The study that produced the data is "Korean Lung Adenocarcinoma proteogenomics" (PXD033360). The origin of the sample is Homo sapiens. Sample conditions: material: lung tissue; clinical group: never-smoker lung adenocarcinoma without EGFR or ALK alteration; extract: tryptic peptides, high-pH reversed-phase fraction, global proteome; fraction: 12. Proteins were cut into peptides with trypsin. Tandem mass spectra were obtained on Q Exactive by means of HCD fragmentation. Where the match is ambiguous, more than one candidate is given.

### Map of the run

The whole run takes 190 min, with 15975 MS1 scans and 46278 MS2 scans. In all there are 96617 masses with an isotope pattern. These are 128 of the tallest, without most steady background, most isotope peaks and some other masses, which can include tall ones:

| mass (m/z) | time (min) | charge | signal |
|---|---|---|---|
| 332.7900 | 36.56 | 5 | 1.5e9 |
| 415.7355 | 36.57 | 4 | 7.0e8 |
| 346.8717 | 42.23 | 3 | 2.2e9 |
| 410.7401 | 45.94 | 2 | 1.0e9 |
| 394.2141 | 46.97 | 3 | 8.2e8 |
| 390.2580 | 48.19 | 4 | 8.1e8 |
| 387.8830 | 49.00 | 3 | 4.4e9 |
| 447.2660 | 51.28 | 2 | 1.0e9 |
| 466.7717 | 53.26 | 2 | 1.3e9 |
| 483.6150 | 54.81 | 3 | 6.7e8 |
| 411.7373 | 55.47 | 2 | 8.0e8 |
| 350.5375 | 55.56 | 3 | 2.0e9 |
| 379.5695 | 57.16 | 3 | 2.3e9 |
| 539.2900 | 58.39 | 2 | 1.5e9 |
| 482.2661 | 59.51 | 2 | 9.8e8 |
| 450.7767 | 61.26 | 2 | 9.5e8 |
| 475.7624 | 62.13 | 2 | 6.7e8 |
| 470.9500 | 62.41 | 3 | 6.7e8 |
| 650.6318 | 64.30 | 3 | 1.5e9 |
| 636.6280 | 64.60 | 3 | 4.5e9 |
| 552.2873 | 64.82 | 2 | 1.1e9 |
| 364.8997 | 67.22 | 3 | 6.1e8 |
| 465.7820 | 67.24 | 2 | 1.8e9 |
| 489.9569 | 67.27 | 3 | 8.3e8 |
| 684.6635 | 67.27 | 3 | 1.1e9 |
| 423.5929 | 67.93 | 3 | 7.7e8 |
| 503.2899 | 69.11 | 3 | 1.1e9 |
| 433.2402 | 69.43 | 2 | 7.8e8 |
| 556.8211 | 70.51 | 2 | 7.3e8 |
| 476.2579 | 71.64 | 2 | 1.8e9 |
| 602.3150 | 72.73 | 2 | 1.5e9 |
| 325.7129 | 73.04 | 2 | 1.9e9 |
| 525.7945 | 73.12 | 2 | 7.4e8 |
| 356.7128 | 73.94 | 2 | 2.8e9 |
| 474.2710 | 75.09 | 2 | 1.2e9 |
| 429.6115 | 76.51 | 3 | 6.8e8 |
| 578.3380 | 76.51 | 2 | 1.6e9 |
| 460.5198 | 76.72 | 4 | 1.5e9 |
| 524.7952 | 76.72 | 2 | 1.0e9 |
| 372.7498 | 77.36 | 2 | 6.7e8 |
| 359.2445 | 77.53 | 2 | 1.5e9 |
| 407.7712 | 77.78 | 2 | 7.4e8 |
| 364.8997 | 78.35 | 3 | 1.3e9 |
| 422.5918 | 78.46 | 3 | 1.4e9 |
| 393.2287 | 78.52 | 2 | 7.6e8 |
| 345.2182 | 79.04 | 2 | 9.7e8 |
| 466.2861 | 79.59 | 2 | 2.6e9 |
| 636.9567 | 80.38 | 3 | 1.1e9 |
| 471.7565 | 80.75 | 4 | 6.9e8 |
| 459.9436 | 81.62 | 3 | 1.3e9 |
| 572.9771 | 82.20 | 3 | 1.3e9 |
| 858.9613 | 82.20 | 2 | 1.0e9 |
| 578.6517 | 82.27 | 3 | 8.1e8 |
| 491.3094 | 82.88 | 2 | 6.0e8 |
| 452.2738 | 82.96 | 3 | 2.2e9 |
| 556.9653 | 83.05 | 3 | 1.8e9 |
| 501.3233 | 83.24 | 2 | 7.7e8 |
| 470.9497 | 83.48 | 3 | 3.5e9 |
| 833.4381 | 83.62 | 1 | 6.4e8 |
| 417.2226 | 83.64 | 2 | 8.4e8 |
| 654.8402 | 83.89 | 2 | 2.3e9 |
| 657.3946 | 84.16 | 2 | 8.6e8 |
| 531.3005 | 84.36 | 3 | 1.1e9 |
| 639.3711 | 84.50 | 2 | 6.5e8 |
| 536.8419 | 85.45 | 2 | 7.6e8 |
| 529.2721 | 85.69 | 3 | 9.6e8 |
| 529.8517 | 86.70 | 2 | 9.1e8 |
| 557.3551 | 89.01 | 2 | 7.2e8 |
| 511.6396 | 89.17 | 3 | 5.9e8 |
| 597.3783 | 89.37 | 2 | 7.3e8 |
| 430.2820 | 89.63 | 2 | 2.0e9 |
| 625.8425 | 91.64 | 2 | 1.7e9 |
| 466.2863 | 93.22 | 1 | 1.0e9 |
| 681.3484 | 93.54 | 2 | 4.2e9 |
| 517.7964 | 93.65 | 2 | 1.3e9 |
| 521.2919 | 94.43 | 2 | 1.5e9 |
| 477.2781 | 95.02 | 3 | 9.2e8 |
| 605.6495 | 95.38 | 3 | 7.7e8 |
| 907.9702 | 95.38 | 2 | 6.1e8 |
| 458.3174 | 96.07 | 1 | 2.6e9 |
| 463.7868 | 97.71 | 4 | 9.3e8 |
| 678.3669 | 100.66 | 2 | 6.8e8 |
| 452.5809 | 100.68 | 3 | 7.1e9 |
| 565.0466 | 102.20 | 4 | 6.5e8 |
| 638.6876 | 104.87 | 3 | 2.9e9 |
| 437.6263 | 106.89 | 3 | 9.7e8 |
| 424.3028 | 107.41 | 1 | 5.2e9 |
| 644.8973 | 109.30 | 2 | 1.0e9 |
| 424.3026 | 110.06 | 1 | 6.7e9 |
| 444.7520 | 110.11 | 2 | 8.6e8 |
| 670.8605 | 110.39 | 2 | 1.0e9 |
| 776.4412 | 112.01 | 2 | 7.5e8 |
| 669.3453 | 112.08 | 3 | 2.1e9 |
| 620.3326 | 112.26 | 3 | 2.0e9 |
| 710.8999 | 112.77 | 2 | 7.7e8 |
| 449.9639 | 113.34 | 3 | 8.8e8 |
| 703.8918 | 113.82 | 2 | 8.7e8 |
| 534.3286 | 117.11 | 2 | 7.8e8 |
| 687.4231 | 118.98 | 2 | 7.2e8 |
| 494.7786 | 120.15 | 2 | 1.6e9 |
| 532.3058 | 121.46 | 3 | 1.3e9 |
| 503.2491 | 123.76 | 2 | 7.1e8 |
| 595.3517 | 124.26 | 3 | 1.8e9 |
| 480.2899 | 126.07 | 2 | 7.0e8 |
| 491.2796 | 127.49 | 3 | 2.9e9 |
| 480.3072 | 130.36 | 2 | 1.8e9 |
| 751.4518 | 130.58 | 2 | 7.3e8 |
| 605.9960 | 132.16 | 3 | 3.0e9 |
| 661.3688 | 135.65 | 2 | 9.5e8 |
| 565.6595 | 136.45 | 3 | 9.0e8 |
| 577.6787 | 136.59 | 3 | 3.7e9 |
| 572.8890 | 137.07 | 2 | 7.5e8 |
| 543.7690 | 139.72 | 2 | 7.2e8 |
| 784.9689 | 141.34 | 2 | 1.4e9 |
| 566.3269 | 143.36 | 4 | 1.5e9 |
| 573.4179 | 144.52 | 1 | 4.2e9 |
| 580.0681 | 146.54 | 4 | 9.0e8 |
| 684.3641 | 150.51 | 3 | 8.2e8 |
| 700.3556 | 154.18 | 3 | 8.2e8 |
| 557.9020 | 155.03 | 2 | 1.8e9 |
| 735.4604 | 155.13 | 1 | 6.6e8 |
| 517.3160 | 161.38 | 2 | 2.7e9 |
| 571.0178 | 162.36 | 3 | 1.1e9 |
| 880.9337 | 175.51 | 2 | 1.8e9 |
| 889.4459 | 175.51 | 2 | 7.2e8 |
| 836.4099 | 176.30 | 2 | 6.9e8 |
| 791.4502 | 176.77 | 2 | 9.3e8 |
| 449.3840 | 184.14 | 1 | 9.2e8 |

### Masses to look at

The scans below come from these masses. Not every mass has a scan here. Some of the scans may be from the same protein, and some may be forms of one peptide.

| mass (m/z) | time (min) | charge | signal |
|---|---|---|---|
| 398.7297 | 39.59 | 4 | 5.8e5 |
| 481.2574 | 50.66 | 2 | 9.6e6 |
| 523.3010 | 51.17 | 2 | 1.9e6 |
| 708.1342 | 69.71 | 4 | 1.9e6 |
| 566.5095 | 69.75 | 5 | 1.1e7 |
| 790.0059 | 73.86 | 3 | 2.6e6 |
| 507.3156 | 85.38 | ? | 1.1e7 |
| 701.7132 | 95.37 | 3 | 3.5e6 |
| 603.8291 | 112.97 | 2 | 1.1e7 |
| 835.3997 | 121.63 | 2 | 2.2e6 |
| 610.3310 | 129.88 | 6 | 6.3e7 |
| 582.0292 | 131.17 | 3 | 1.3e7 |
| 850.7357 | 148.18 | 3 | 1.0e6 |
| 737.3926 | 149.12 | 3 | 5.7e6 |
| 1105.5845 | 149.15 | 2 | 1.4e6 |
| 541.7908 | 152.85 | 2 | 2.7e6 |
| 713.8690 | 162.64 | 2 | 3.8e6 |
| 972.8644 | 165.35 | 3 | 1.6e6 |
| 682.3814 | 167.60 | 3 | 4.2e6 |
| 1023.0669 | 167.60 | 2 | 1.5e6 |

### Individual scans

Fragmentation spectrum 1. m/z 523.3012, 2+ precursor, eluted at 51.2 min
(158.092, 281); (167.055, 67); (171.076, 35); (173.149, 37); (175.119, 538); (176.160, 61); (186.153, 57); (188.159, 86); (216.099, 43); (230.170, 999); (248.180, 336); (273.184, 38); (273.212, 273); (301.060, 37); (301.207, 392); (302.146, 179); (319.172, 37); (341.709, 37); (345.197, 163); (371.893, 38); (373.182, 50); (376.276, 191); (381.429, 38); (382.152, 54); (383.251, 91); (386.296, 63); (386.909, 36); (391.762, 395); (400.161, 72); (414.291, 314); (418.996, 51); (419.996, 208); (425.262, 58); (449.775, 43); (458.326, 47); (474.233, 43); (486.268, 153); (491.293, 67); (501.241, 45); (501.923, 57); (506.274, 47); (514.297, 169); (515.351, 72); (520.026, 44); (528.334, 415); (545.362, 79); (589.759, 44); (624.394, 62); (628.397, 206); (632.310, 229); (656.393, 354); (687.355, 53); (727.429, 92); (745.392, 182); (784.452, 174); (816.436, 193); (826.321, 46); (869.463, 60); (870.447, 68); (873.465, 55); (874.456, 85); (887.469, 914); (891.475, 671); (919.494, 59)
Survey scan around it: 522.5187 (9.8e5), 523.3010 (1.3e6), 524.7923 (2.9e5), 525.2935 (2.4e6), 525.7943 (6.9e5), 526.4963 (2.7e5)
Call: (tmt)-AINQAGSR
Confidence: high
Source protein: E3 ubiquitin-protein ligase Midline-1 (MID1, O15344) (or a close relative)
Identified fragments: intact tag 230.170, y1 175.119, b3 528.334, b1 301.207, b4 656.393, b2 414.291, y1-NH3 158.092, a1 273.212, y6 632.310, a4 628.397, y7 745.392, y3-NH3 302.146, b6 784.452, prec-H2O(2+) 514.297, b5 727.429, a2 386.296, y4-NH3 373.182, y5-NH3 501.241, internal AGS 216.099, y3 319.172

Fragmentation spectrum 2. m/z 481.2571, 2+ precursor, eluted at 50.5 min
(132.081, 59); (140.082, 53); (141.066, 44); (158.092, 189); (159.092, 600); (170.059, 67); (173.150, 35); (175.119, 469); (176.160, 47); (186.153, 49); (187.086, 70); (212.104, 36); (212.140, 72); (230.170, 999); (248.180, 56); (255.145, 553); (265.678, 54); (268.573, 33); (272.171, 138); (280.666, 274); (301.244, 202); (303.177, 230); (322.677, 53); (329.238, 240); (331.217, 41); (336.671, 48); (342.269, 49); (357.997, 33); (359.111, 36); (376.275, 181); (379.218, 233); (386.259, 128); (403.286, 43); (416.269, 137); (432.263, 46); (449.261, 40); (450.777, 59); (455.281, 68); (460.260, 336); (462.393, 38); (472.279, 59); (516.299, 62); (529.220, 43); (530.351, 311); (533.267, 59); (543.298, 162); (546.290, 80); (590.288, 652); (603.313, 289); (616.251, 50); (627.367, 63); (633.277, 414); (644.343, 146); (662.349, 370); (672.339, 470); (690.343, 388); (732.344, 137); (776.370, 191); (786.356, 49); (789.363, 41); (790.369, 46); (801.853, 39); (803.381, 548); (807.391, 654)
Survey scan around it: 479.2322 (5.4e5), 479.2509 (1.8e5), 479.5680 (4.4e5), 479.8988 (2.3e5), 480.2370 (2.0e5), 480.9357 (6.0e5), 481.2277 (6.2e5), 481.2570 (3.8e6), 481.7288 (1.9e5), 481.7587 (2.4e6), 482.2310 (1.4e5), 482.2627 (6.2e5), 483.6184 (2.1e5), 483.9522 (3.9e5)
Call: (tmt)-VGC(cam)GSPR
Confidence: high
Source protein: Monofunctional C1-tetrahydrofolate synthase, mitochondrial (MTHFD1L, Q6UB35)
Identified fragments: intact tag 230.170, y2-NH3 255.145, b5-H2O 672.339, y1 175.119, y6 633.277, b5 690.343, a5 662.349, b4 603.313, b1 329.238, a1 301.244, y1-NH3 158.092, y2 272.171, b2 386.259, b3 546.290, y6-NH3 616.251

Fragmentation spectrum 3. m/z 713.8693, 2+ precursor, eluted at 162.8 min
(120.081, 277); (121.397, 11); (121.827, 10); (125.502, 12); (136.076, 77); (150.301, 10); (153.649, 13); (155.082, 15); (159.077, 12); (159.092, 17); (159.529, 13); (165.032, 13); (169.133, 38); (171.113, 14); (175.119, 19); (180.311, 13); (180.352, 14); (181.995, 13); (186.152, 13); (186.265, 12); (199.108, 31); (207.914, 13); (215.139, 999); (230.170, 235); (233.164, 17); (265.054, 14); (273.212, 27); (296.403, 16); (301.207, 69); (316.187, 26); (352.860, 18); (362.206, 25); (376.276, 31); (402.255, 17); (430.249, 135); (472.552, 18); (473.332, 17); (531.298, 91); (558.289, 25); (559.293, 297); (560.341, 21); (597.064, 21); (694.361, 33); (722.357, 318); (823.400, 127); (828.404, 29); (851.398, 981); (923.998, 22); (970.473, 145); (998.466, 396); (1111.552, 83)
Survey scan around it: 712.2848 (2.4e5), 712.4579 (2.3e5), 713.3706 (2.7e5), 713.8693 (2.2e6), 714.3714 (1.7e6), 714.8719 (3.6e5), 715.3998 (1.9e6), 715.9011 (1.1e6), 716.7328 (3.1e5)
Call: (tmt)-AEEYEFLTPV
Confidence: high
Source protein: Rho GDP-dissociation inhibitor 1 (ARHGDIA, P52565)
Identified fragments: y2 215.139, b5 851.398, b6 998.466, b4 722.357, b3 559.293, imm. F 120.081, intact tag 230.170, a6 970.473, b2 430.249, a5 823.400, a3 531.298, b7 1111.552, imm. Y 136.076, b1 301.207, a4 694.361, internal TP 199.108, a1 273.212, y3 316.187, internal FLT 362.206, a2 402.255, internal TP-CO 171.113

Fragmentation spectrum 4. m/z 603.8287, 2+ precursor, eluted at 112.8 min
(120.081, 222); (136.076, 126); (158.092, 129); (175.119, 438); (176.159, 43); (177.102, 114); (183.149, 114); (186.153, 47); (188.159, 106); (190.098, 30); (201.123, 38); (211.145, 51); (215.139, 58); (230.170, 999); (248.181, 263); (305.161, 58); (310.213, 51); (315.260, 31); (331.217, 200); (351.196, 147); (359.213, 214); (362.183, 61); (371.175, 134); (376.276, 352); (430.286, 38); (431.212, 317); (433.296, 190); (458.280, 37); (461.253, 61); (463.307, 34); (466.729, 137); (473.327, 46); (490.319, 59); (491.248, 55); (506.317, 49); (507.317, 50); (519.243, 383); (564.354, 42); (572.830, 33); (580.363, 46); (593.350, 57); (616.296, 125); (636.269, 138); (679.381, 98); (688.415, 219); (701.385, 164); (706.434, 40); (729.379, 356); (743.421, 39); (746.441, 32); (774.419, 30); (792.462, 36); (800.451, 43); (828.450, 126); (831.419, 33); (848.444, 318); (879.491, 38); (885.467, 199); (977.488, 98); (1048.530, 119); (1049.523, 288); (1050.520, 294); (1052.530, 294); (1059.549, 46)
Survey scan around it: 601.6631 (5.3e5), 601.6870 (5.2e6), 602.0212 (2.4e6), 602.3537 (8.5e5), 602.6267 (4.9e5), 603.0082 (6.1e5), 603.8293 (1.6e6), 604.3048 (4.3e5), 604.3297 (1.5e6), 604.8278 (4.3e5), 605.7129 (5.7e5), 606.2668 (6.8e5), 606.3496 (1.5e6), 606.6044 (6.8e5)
Call: (tmt)-EC(cam)PIVGFR
Confidence: high
Source protein: Utrophin (UTRN, P46939)
Identified fragments: intact tag 230.170, y1 175.119, b2 519.243, b4 729.379, y7 848.444, imm. F 120.081, y6 688.415, b1 359.213, a1 331.217, b6 885.467, a4 701.385, internal C(cam)PI 371.175, y1-NH3 158.092, b5 828.450, b3 616.296, y4-NH3 461.253, y3-NH3 362.183, y2-NH3 305.161, a2 491.248, internal PIV 310.213, a5 800.451, y7-NH3 831.419

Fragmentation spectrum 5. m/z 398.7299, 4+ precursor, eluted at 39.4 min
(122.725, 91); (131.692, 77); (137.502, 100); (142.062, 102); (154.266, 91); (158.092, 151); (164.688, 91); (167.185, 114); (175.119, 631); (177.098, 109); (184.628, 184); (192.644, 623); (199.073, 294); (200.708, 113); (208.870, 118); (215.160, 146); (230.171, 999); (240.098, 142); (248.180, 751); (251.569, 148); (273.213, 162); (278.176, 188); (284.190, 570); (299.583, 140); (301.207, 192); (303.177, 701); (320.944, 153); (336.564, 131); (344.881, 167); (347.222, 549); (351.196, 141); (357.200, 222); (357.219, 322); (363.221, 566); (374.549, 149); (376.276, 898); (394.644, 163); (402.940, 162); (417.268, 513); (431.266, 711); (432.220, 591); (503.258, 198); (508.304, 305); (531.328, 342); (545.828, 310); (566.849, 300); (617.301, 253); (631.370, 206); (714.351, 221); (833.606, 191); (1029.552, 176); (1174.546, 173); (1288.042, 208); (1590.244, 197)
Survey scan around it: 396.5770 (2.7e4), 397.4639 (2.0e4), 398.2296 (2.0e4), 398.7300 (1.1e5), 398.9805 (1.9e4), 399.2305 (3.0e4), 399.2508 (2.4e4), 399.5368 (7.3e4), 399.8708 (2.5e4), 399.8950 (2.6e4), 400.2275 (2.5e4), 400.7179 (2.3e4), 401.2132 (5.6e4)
Call: unknown

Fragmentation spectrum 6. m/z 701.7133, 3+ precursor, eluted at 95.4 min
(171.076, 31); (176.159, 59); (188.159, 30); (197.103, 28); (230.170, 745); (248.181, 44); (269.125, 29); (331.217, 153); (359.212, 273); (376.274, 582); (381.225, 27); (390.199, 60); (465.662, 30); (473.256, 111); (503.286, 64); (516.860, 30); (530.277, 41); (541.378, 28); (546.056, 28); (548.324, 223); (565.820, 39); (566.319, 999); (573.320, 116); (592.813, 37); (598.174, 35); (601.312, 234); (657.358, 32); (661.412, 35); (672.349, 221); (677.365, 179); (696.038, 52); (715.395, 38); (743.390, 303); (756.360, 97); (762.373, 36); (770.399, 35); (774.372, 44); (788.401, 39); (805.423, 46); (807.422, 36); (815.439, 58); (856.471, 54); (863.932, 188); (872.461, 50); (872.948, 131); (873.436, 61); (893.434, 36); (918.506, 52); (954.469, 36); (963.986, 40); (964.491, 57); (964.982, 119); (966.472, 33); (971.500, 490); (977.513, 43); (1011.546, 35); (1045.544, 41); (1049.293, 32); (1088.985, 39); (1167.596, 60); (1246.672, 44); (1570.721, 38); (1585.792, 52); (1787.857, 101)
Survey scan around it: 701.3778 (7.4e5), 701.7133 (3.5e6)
Call: (tmt)-ENGAAALDGRLQEGDK(tmt) isolated at M+1
Confidence: high
Source protein: Synaptojanin-2-binding protein (SYNJ2BP, P57105)
Identified fragments: y8(2+) 566.319, intact tag 230.170, y1 376.274, b8 971.500, b6 743.390, b1 359.212, b4 601.312, y3 548.324, b5 672.349, b15(2+) 863.932, y4 677.365, a1 331.217, a4 573.320, b2 473.256, b10-NH3 1167.596, y14(2+) 815.439, b7 856.471, y6 918.506, y15(2+) 872.461, y5 805.423, b3 530.277, y5-NH3 788.401, a6 715.395, b10(2+) 592.813, b8-NH3 954.469

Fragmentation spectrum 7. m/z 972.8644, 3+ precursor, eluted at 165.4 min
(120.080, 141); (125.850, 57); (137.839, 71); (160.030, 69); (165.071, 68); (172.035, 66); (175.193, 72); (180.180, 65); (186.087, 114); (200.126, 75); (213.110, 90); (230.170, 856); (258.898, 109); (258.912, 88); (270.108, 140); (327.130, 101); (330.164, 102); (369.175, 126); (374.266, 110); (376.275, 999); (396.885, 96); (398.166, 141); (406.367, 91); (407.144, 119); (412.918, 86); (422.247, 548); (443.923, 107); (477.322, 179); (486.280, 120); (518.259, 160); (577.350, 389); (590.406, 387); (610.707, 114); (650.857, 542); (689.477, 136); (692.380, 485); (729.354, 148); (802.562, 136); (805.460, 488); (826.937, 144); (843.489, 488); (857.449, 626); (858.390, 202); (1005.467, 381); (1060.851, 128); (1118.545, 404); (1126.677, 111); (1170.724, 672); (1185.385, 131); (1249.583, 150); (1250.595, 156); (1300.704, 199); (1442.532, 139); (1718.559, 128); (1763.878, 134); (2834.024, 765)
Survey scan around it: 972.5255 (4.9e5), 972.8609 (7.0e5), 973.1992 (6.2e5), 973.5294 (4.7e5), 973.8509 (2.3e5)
Call: (tmt)-RQTLDQLSEIGQDVGQLLDNSK(tmt) isolated at M+1
Confidence: fairly high
Source protein: Utrophin (UTRN, P46939)
Identified fragments: y1 376.275, intact tag 230.170, b13(2+) 857.449, b5(2+) 422.247, b9(2+) 650.857, y5 805.460, b5 843.489, y4 692.380, y3 577.350, b9 1300.704, b6(2+) 486.280, internal TLD 330.164

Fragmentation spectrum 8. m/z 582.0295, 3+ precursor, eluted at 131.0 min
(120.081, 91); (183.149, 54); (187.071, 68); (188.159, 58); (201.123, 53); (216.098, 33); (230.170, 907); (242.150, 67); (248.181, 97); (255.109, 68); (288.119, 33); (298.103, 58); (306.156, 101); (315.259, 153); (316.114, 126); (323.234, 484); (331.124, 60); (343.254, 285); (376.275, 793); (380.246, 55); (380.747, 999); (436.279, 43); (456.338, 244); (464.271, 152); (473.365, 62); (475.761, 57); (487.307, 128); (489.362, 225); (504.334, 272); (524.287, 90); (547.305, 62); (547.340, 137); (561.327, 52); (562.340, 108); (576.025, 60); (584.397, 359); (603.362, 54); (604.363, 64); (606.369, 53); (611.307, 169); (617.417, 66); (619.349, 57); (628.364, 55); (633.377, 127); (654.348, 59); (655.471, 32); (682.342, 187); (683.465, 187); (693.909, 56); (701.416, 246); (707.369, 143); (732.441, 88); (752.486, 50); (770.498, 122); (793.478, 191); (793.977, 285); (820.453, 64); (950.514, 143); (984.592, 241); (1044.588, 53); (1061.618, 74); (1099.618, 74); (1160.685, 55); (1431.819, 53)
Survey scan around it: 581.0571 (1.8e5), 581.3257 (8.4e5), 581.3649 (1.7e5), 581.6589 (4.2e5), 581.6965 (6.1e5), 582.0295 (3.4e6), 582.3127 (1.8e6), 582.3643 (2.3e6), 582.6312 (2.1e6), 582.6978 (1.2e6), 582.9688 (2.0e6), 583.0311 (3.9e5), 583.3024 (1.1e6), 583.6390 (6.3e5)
Call: (tmt)-LLQVSVDDRLK(tmt)
Confidence: high
Source protein: Utrophin (UTRN, P46939)
Identified fragments: y4(2+) 380.747, intact tag 230.170, y1 376.275, y3(2+) 323.234, b3 584.397, b1 343.254, y10(2+) 701.416, b2 456.338, b7 984.592, y2 489.362, b4 683.465, a1 315.259, b5 770.498, y7 1061.618, b8 1099.618, internal LQ 242.150, prec-H2O(3+) 576.025, y8 1160.685, b9(2+) 628.364, y7-NH3 1044.588, b5-H2O 752.486, a4 655.471

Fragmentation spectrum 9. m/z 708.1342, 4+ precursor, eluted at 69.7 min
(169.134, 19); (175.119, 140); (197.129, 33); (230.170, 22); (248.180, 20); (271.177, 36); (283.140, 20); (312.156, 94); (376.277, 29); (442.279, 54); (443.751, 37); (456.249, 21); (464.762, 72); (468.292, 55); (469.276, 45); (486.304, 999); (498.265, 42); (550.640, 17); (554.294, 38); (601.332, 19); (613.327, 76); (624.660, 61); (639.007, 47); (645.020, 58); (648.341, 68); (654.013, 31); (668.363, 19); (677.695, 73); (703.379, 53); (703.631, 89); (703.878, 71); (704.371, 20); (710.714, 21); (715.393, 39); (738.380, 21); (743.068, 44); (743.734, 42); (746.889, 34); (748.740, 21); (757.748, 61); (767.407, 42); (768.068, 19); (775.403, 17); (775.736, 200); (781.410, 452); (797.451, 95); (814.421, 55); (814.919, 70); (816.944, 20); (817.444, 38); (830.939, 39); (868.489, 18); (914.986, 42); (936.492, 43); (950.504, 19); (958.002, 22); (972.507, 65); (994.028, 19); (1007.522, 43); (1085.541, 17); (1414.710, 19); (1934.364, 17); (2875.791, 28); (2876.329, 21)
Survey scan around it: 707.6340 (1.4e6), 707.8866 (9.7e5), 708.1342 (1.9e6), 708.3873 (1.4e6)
Call: (tmt)-AREEGRAPEQRPAPNAAPVDPTLR isolated at M+2
Confidence: fairly high
Source protein: Parafibromin (CDC73, Q6P1J9)
Identified fragments: y4 486.304, b20(3+) 781.410, y1 175.119, y7 797.451, internal PVD 312.156, prec-NH3(4+) M+1 703.631, b9(2+) 613.327, b17(3+) 677.695, b6(2+) 464.762, prec-NH3(4+) M+2 703.878, y4-H2O 468.292, prec-NH3(4+) 703.379, y4-NH3 469.276, b19(3+) 743.068, b15-NH3(2+) 936.492, b17-NH3(2+) 1007.522, y17(2+) 914.986, b4 715.393, b13-NH3(2+) 830.939, y2-NH3 271.177, b11-NH3(2+) 746.889, internal PV 197.129, b16(3+) 654.013, intact tag 230.170, b6-NH3(2+) 456.249, internal APN 283.140, y18(2+) 950.504, internal PV-CO 169.134, y5 601.332, y8 868.489

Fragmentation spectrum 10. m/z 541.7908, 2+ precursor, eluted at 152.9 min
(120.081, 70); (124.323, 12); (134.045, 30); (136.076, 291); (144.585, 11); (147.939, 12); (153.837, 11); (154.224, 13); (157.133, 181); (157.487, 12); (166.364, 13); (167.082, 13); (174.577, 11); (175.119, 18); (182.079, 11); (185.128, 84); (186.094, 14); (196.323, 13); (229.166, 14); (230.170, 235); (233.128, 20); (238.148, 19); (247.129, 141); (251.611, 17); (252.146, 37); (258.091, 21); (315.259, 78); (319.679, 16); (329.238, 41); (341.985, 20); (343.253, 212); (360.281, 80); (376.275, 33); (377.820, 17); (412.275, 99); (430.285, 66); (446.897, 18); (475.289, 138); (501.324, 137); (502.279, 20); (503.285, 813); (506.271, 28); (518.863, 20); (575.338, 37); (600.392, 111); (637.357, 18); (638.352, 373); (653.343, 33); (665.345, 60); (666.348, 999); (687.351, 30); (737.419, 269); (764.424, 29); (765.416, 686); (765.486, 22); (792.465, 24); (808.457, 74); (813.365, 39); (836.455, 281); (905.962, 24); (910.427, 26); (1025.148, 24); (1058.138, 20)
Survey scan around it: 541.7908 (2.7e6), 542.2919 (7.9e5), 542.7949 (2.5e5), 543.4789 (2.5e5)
Call: (tmt)-LC(cam)YVALD
Confidence: fairly high
Source protein: Actin, cytoplasmic 2 (ACTG1, P63261) (or a close relative)
Identified fragments: b3 666.348, b2 503.285, b4 765.416, a3 638.352, imm. Y 136.076, b5 836.455, a4 737.419, intact tag 230.170, b1 343.253, internal AL-CO 157.133, y2 247.129, a2 475.289, internal AL 185.128, a1 315.259, a5 808.457, y1 134.045

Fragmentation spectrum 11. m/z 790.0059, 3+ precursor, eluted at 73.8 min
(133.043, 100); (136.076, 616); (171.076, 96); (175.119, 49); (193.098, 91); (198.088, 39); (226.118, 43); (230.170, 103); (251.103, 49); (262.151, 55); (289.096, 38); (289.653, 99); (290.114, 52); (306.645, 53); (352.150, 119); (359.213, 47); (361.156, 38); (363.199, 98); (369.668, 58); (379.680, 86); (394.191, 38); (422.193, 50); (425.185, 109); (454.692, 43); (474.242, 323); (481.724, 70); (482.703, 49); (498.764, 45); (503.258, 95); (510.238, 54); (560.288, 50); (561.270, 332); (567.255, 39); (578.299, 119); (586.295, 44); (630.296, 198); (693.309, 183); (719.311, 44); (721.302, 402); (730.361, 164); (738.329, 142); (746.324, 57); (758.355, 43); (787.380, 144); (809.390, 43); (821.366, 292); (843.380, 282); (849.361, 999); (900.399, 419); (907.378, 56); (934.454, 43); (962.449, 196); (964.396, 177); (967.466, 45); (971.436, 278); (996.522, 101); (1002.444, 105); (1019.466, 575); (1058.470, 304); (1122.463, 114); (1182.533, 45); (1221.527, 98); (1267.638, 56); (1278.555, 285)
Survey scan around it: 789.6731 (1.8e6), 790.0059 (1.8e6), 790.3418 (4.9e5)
Call: (tmt)-EDSC(cam)QLGYSAGPC(cam)M(ox)GM(ox)TSR
Confidence: fairly high
Source protein: Protein AMBP (AMBP, P02760)
Identified fragments: b5 849.361, imm. Y 136.076, b7 1019.466, b4 721.302, b3 561.270, b2 474.242, a5 821.366, b6 962.449, a4 693.309, y9-CH4SO 964.396, y11-CH4SO 1122.463, b7-NH3 1002.444, intact tag 230.170, imm. C(cam) 133.043, y3 363.199, y5-CH4SO 503.258, y8-CH4SO 907.378, y2 262.151, y4 510.238, internal YS 251.103, y1 175.119, b1 359.213, b8 1182.533, a6 934.454, internal AGP 226.118, y5 567.255, internal C(cam)Q 289.096

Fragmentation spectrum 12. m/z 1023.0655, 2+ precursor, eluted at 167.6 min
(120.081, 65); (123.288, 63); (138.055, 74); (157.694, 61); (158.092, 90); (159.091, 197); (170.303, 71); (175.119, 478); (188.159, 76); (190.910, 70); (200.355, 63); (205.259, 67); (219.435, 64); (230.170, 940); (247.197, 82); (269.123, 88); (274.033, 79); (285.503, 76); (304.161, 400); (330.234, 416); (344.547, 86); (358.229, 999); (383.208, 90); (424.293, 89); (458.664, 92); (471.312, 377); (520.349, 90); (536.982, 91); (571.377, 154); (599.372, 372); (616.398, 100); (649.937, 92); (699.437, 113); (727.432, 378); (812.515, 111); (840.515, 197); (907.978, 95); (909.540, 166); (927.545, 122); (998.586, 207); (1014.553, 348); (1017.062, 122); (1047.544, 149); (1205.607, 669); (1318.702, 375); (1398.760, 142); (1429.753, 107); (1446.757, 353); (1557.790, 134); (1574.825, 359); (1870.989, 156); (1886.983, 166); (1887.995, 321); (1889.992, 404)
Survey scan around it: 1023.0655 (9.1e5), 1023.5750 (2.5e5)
Call: (tmt)-QLQQLSAWLTLTEER
Confidence: high
Source protein: Utrophin (UTRN, P46939)
Identified fragments: b1 358.229, intact tag 230.170, y10 1205.607, y1 175.119, a1 330.234, y2 304.161, b4 727.432, b2 471.312, y11 1318.702, b3 599.372, y13 1574.825, y12 1446.757, prec-NH3(2+) 1014.553, b7 998.586, imm. W 159.091, b5 840.515, b6-H2O 909.540, a3 571.377, y8 1047.544, y13-NH3 1557.790, b6 927.545, a4 699.437, a5 812.515, y1-NH3 158.092

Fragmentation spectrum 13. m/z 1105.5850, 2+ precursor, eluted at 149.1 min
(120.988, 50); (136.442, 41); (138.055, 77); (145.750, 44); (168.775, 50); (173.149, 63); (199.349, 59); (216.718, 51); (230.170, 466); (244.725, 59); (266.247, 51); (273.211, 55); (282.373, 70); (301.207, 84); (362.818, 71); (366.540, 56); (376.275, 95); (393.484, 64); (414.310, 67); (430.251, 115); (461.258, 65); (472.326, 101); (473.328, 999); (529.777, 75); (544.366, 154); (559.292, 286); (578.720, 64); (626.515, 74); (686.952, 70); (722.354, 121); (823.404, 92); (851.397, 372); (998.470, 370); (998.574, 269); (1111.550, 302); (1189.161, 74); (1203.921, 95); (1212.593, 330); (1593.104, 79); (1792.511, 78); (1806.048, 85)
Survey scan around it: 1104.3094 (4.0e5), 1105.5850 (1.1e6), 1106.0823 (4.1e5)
Compared with scan 3, this peptide measures about 783.43 Da heavier. The peaks in common include scan 3's b1, b2, b3, b4, b5, b6 and b7. Shifted by that mass: that scan's y2 to 998.574 (y7 here).
Call: (tmt)-AEEYEFLTPVEEAPK(tmt)
Confidence: high
Source protein: Rho GDP-dissociation inhibitor 1 (ARHGDIA, P52565)
Identified fragments: y2 473.328, intact tag 230.170, b5 851.397, b6 998.470, b8 1212.593, b7 1111.550, b3 559.292, y7 998.574, y3 544.366, b4 722.354, b2 430.251, y1 376.275, a5 823.404, b1 301.207, a1 273.211

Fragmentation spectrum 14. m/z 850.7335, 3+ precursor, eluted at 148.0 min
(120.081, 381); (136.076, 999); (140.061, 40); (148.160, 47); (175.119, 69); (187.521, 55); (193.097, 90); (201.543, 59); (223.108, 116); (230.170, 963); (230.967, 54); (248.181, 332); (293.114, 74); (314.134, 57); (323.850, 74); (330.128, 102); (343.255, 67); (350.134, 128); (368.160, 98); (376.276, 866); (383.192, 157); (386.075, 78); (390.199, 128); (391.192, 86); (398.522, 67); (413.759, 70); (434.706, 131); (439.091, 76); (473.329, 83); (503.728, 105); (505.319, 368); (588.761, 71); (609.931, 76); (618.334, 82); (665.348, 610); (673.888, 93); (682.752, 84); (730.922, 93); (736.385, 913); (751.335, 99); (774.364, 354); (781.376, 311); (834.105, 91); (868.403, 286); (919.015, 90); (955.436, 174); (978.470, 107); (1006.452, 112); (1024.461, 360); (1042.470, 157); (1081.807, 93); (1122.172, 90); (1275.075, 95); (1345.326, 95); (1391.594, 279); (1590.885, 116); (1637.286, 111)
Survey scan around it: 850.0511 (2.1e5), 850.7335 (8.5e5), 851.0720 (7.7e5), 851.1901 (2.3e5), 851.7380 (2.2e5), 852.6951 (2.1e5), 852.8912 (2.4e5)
Call: (tmt)-M(ox)QFESSSYEGYFLAC(cam)EK(tmt)
Confidence: high
Source protein: Interleukin-18 (IL18, Q14116)
Identified fragments: imm. Y 136.076, intact tag 230.170, y4 736.385, y1 376.276, y3 665.348, imm. F 120.081, y2 505.319, b7-H2O 1024.461, b4 781.376, b5 868.403, b10 1391.594, b6 955.436, b7 1042.470, internal YEG 350.134, b7-CH4SO 978.470, internal GYF 368.160, internal YE 293.114

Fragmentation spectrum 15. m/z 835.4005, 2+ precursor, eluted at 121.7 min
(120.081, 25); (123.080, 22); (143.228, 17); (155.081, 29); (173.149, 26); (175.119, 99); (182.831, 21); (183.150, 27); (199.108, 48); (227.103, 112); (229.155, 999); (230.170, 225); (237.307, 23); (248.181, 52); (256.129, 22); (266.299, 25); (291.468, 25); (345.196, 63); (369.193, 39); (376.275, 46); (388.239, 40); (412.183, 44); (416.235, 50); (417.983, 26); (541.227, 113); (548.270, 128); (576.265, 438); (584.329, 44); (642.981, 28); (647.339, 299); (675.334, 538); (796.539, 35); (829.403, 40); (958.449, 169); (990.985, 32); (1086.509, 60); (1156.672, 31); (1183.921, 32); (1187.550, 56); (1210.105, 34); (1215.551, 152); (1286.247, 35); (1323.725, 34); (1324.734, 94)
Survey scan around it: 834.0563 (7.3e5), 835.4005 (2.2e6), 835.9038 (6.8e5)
Call: (tmt)-GEC(cam)VPGEQEPEPI
Confidence: high
Source protein: Protein AMBP (AMBP, P02760)
Identified fragments: y2 229.155, b4 675.334, b3 576.265, a4 647.339, intact tag 230.170, b7 958.449, b9 1215.551, a3 548.270, internal PGEQE 541.227, internal EP 227.103, b8 1086.509, a9 1187.550, b2 416.235, internal EP-CO 199.108, internal PGEQ 412.183, a2 388.239, b6 829.403, internal PG 155.081

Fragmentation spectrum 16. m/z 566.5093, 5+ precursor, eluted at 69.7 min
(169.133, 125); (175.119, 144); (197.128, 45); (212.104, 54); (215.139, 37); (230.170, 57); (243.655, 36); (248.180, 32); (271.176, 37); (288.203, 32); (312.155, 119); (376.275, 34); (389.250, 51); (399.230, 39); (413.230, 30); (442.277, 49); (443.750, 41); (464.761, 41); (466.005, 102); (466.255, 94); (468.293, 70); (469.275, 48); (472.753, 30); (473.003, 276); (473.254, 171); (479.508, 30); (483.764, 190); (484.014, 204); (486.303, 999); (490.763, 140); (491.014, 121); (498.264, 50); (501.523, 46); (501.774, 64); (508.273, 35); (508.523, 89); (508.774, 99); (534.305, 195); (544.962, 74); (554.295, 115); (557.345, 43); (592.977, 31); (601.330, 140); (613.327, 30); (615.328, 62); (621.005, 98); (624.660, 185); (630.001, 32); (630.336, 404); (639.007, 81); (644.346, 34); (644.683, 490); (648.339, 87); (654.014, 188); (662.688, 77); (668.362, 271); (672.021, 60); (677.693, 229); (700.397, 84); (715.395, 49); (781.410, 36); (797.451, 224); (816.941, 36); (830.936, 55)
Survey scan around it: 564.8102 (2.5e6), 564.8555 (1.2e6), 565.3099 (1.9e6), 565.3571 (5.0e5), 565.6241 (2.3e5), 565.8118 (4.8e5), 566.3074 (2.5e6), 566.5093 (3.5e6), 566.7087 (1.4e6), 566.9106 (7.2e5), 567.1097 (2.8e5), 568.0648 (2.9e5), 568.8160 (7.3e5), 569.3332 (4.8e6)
Call: (tmt)-AREEGRAPEQRPAPNAAPVDPTLR isolated at M+1
Confidence: high
Source protein: Parafibromin (CDC73, Q6P1J9)
Identified fragments: y4 486.303, b15(3+) 630.336, b17(3+) 677.693, y7 797.451, b16(3+) 654.014, y1 175.119, y5 601.330, internal PV-CO 169.133, internal PVD 312.155, y6 700.397, y4-H2O 468.293, intact tag 230.170, b13-NH3(2+) 830.936, internal PN 212.104, y3 389.250, b4 715.395, y4-NH3 469.275, internal PV 197.128, b6(2+) 464.761, y7(2+) 399.230, y2-NH3 271.176, internal TL 215.139, y4(2+) 243.655, b20(3+) 781.410, y2 288.203, b9(2+) 613.327

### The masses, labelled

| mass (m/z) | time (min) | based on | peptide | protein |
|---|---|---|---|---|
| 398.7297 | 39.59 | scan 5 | unlabelled | - |
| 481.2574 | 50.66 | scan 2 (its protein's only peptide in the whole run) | (tmt)-VGC(cam)GSPR | MTHFD1L (rests on one peptide) |
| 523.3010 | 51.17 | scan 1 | (tmt)-AINQAGSR | MID1 (or a close relative) |
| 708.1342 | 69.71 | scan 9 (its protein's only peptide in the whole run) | (tmt)-AREEGRAPEQRPAPNAAPVDPTLR isolated at M+2 | CDC73 (rests on one peptide) |
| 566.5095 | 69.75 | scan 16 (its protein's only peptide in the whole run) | (tmt)-AREEGRAPEQRPAPNAAPVDPTLR isolated at M+1 | CDC73 (rests on one peptide) |
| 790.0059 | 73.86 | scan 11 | (tmt)-EDSC(cam)QLGYSAGPC(cam)M(ox)GM(ox)TSR | AMBP |
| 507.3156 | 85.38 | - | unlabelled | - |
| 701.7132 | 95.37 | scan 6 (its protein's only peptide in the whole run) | (tmt)-ENGAAALDGRLQEGDK(tmt) isolated at M+1 | SYNJ2BP (rests on one peptide) |
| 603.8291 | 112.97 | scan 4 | (tmt)-EC(cam)PIVGFR | UTRN |
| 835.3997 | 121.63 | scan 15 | (tmt)-GEC(cam)VPGEQEPEPI | AMBP |
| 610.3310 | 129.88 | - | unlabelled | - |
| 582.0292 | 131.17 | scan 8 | (tmt)-LLQVSVDDRLK(tmt) | UTRN |
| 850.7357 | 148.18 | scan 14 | (tmt)-M(ox)QFESSSYEGYFLAC(cam)EK(tmt) | IL18 |
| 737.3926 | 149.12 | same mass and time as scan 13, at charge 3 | (tmt)-AEEYEFLTPVEEAPK(tmt) | ARHGDIA |
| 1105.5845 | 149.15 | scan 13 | (tmt)-AEEYEFLTPVEEAPK(tmt) | ARHGDIA |
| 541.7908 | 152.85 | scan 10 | (tmt)-LC(cam)YVALD | ACTG1 (or a close relative) |
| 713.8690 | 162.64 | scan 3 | (tmt)-AEEYEFLTPV | ARHGDIA |
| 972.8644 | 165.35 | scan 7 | (tmt)-RQTLDQLSEIGQDVGQLLDNSK(tmt) isolated at M+1 | UTRN |
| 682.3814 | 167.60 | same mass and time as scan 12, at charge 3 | (tmt)-QLQQLSAWLTLTEER | UTRN |
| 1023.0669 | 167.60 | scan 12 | (tmt)-QLQQLSAWLTLTEER | UTRN |

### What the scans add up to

- Scans 3 and 13: 2 peptides of Rho GDP-dissociation inhibitor 1 (ARHGDIA, P52565). These scans cover residues 153-167 of its 204 residues.
- Scans 4, 7, 8 and 12: 4 peptides of Utrophin (UTRN, P46939). These scans cover residues 426-440, 584-605, 2783-2793 and 3075-3082 of its 3433 residues.
- Scans 11 and 15: 2 peptides of Protein AMBP (AMBP, P02760). These scans cover residues 186-198 and 228-246 of its 352 residues.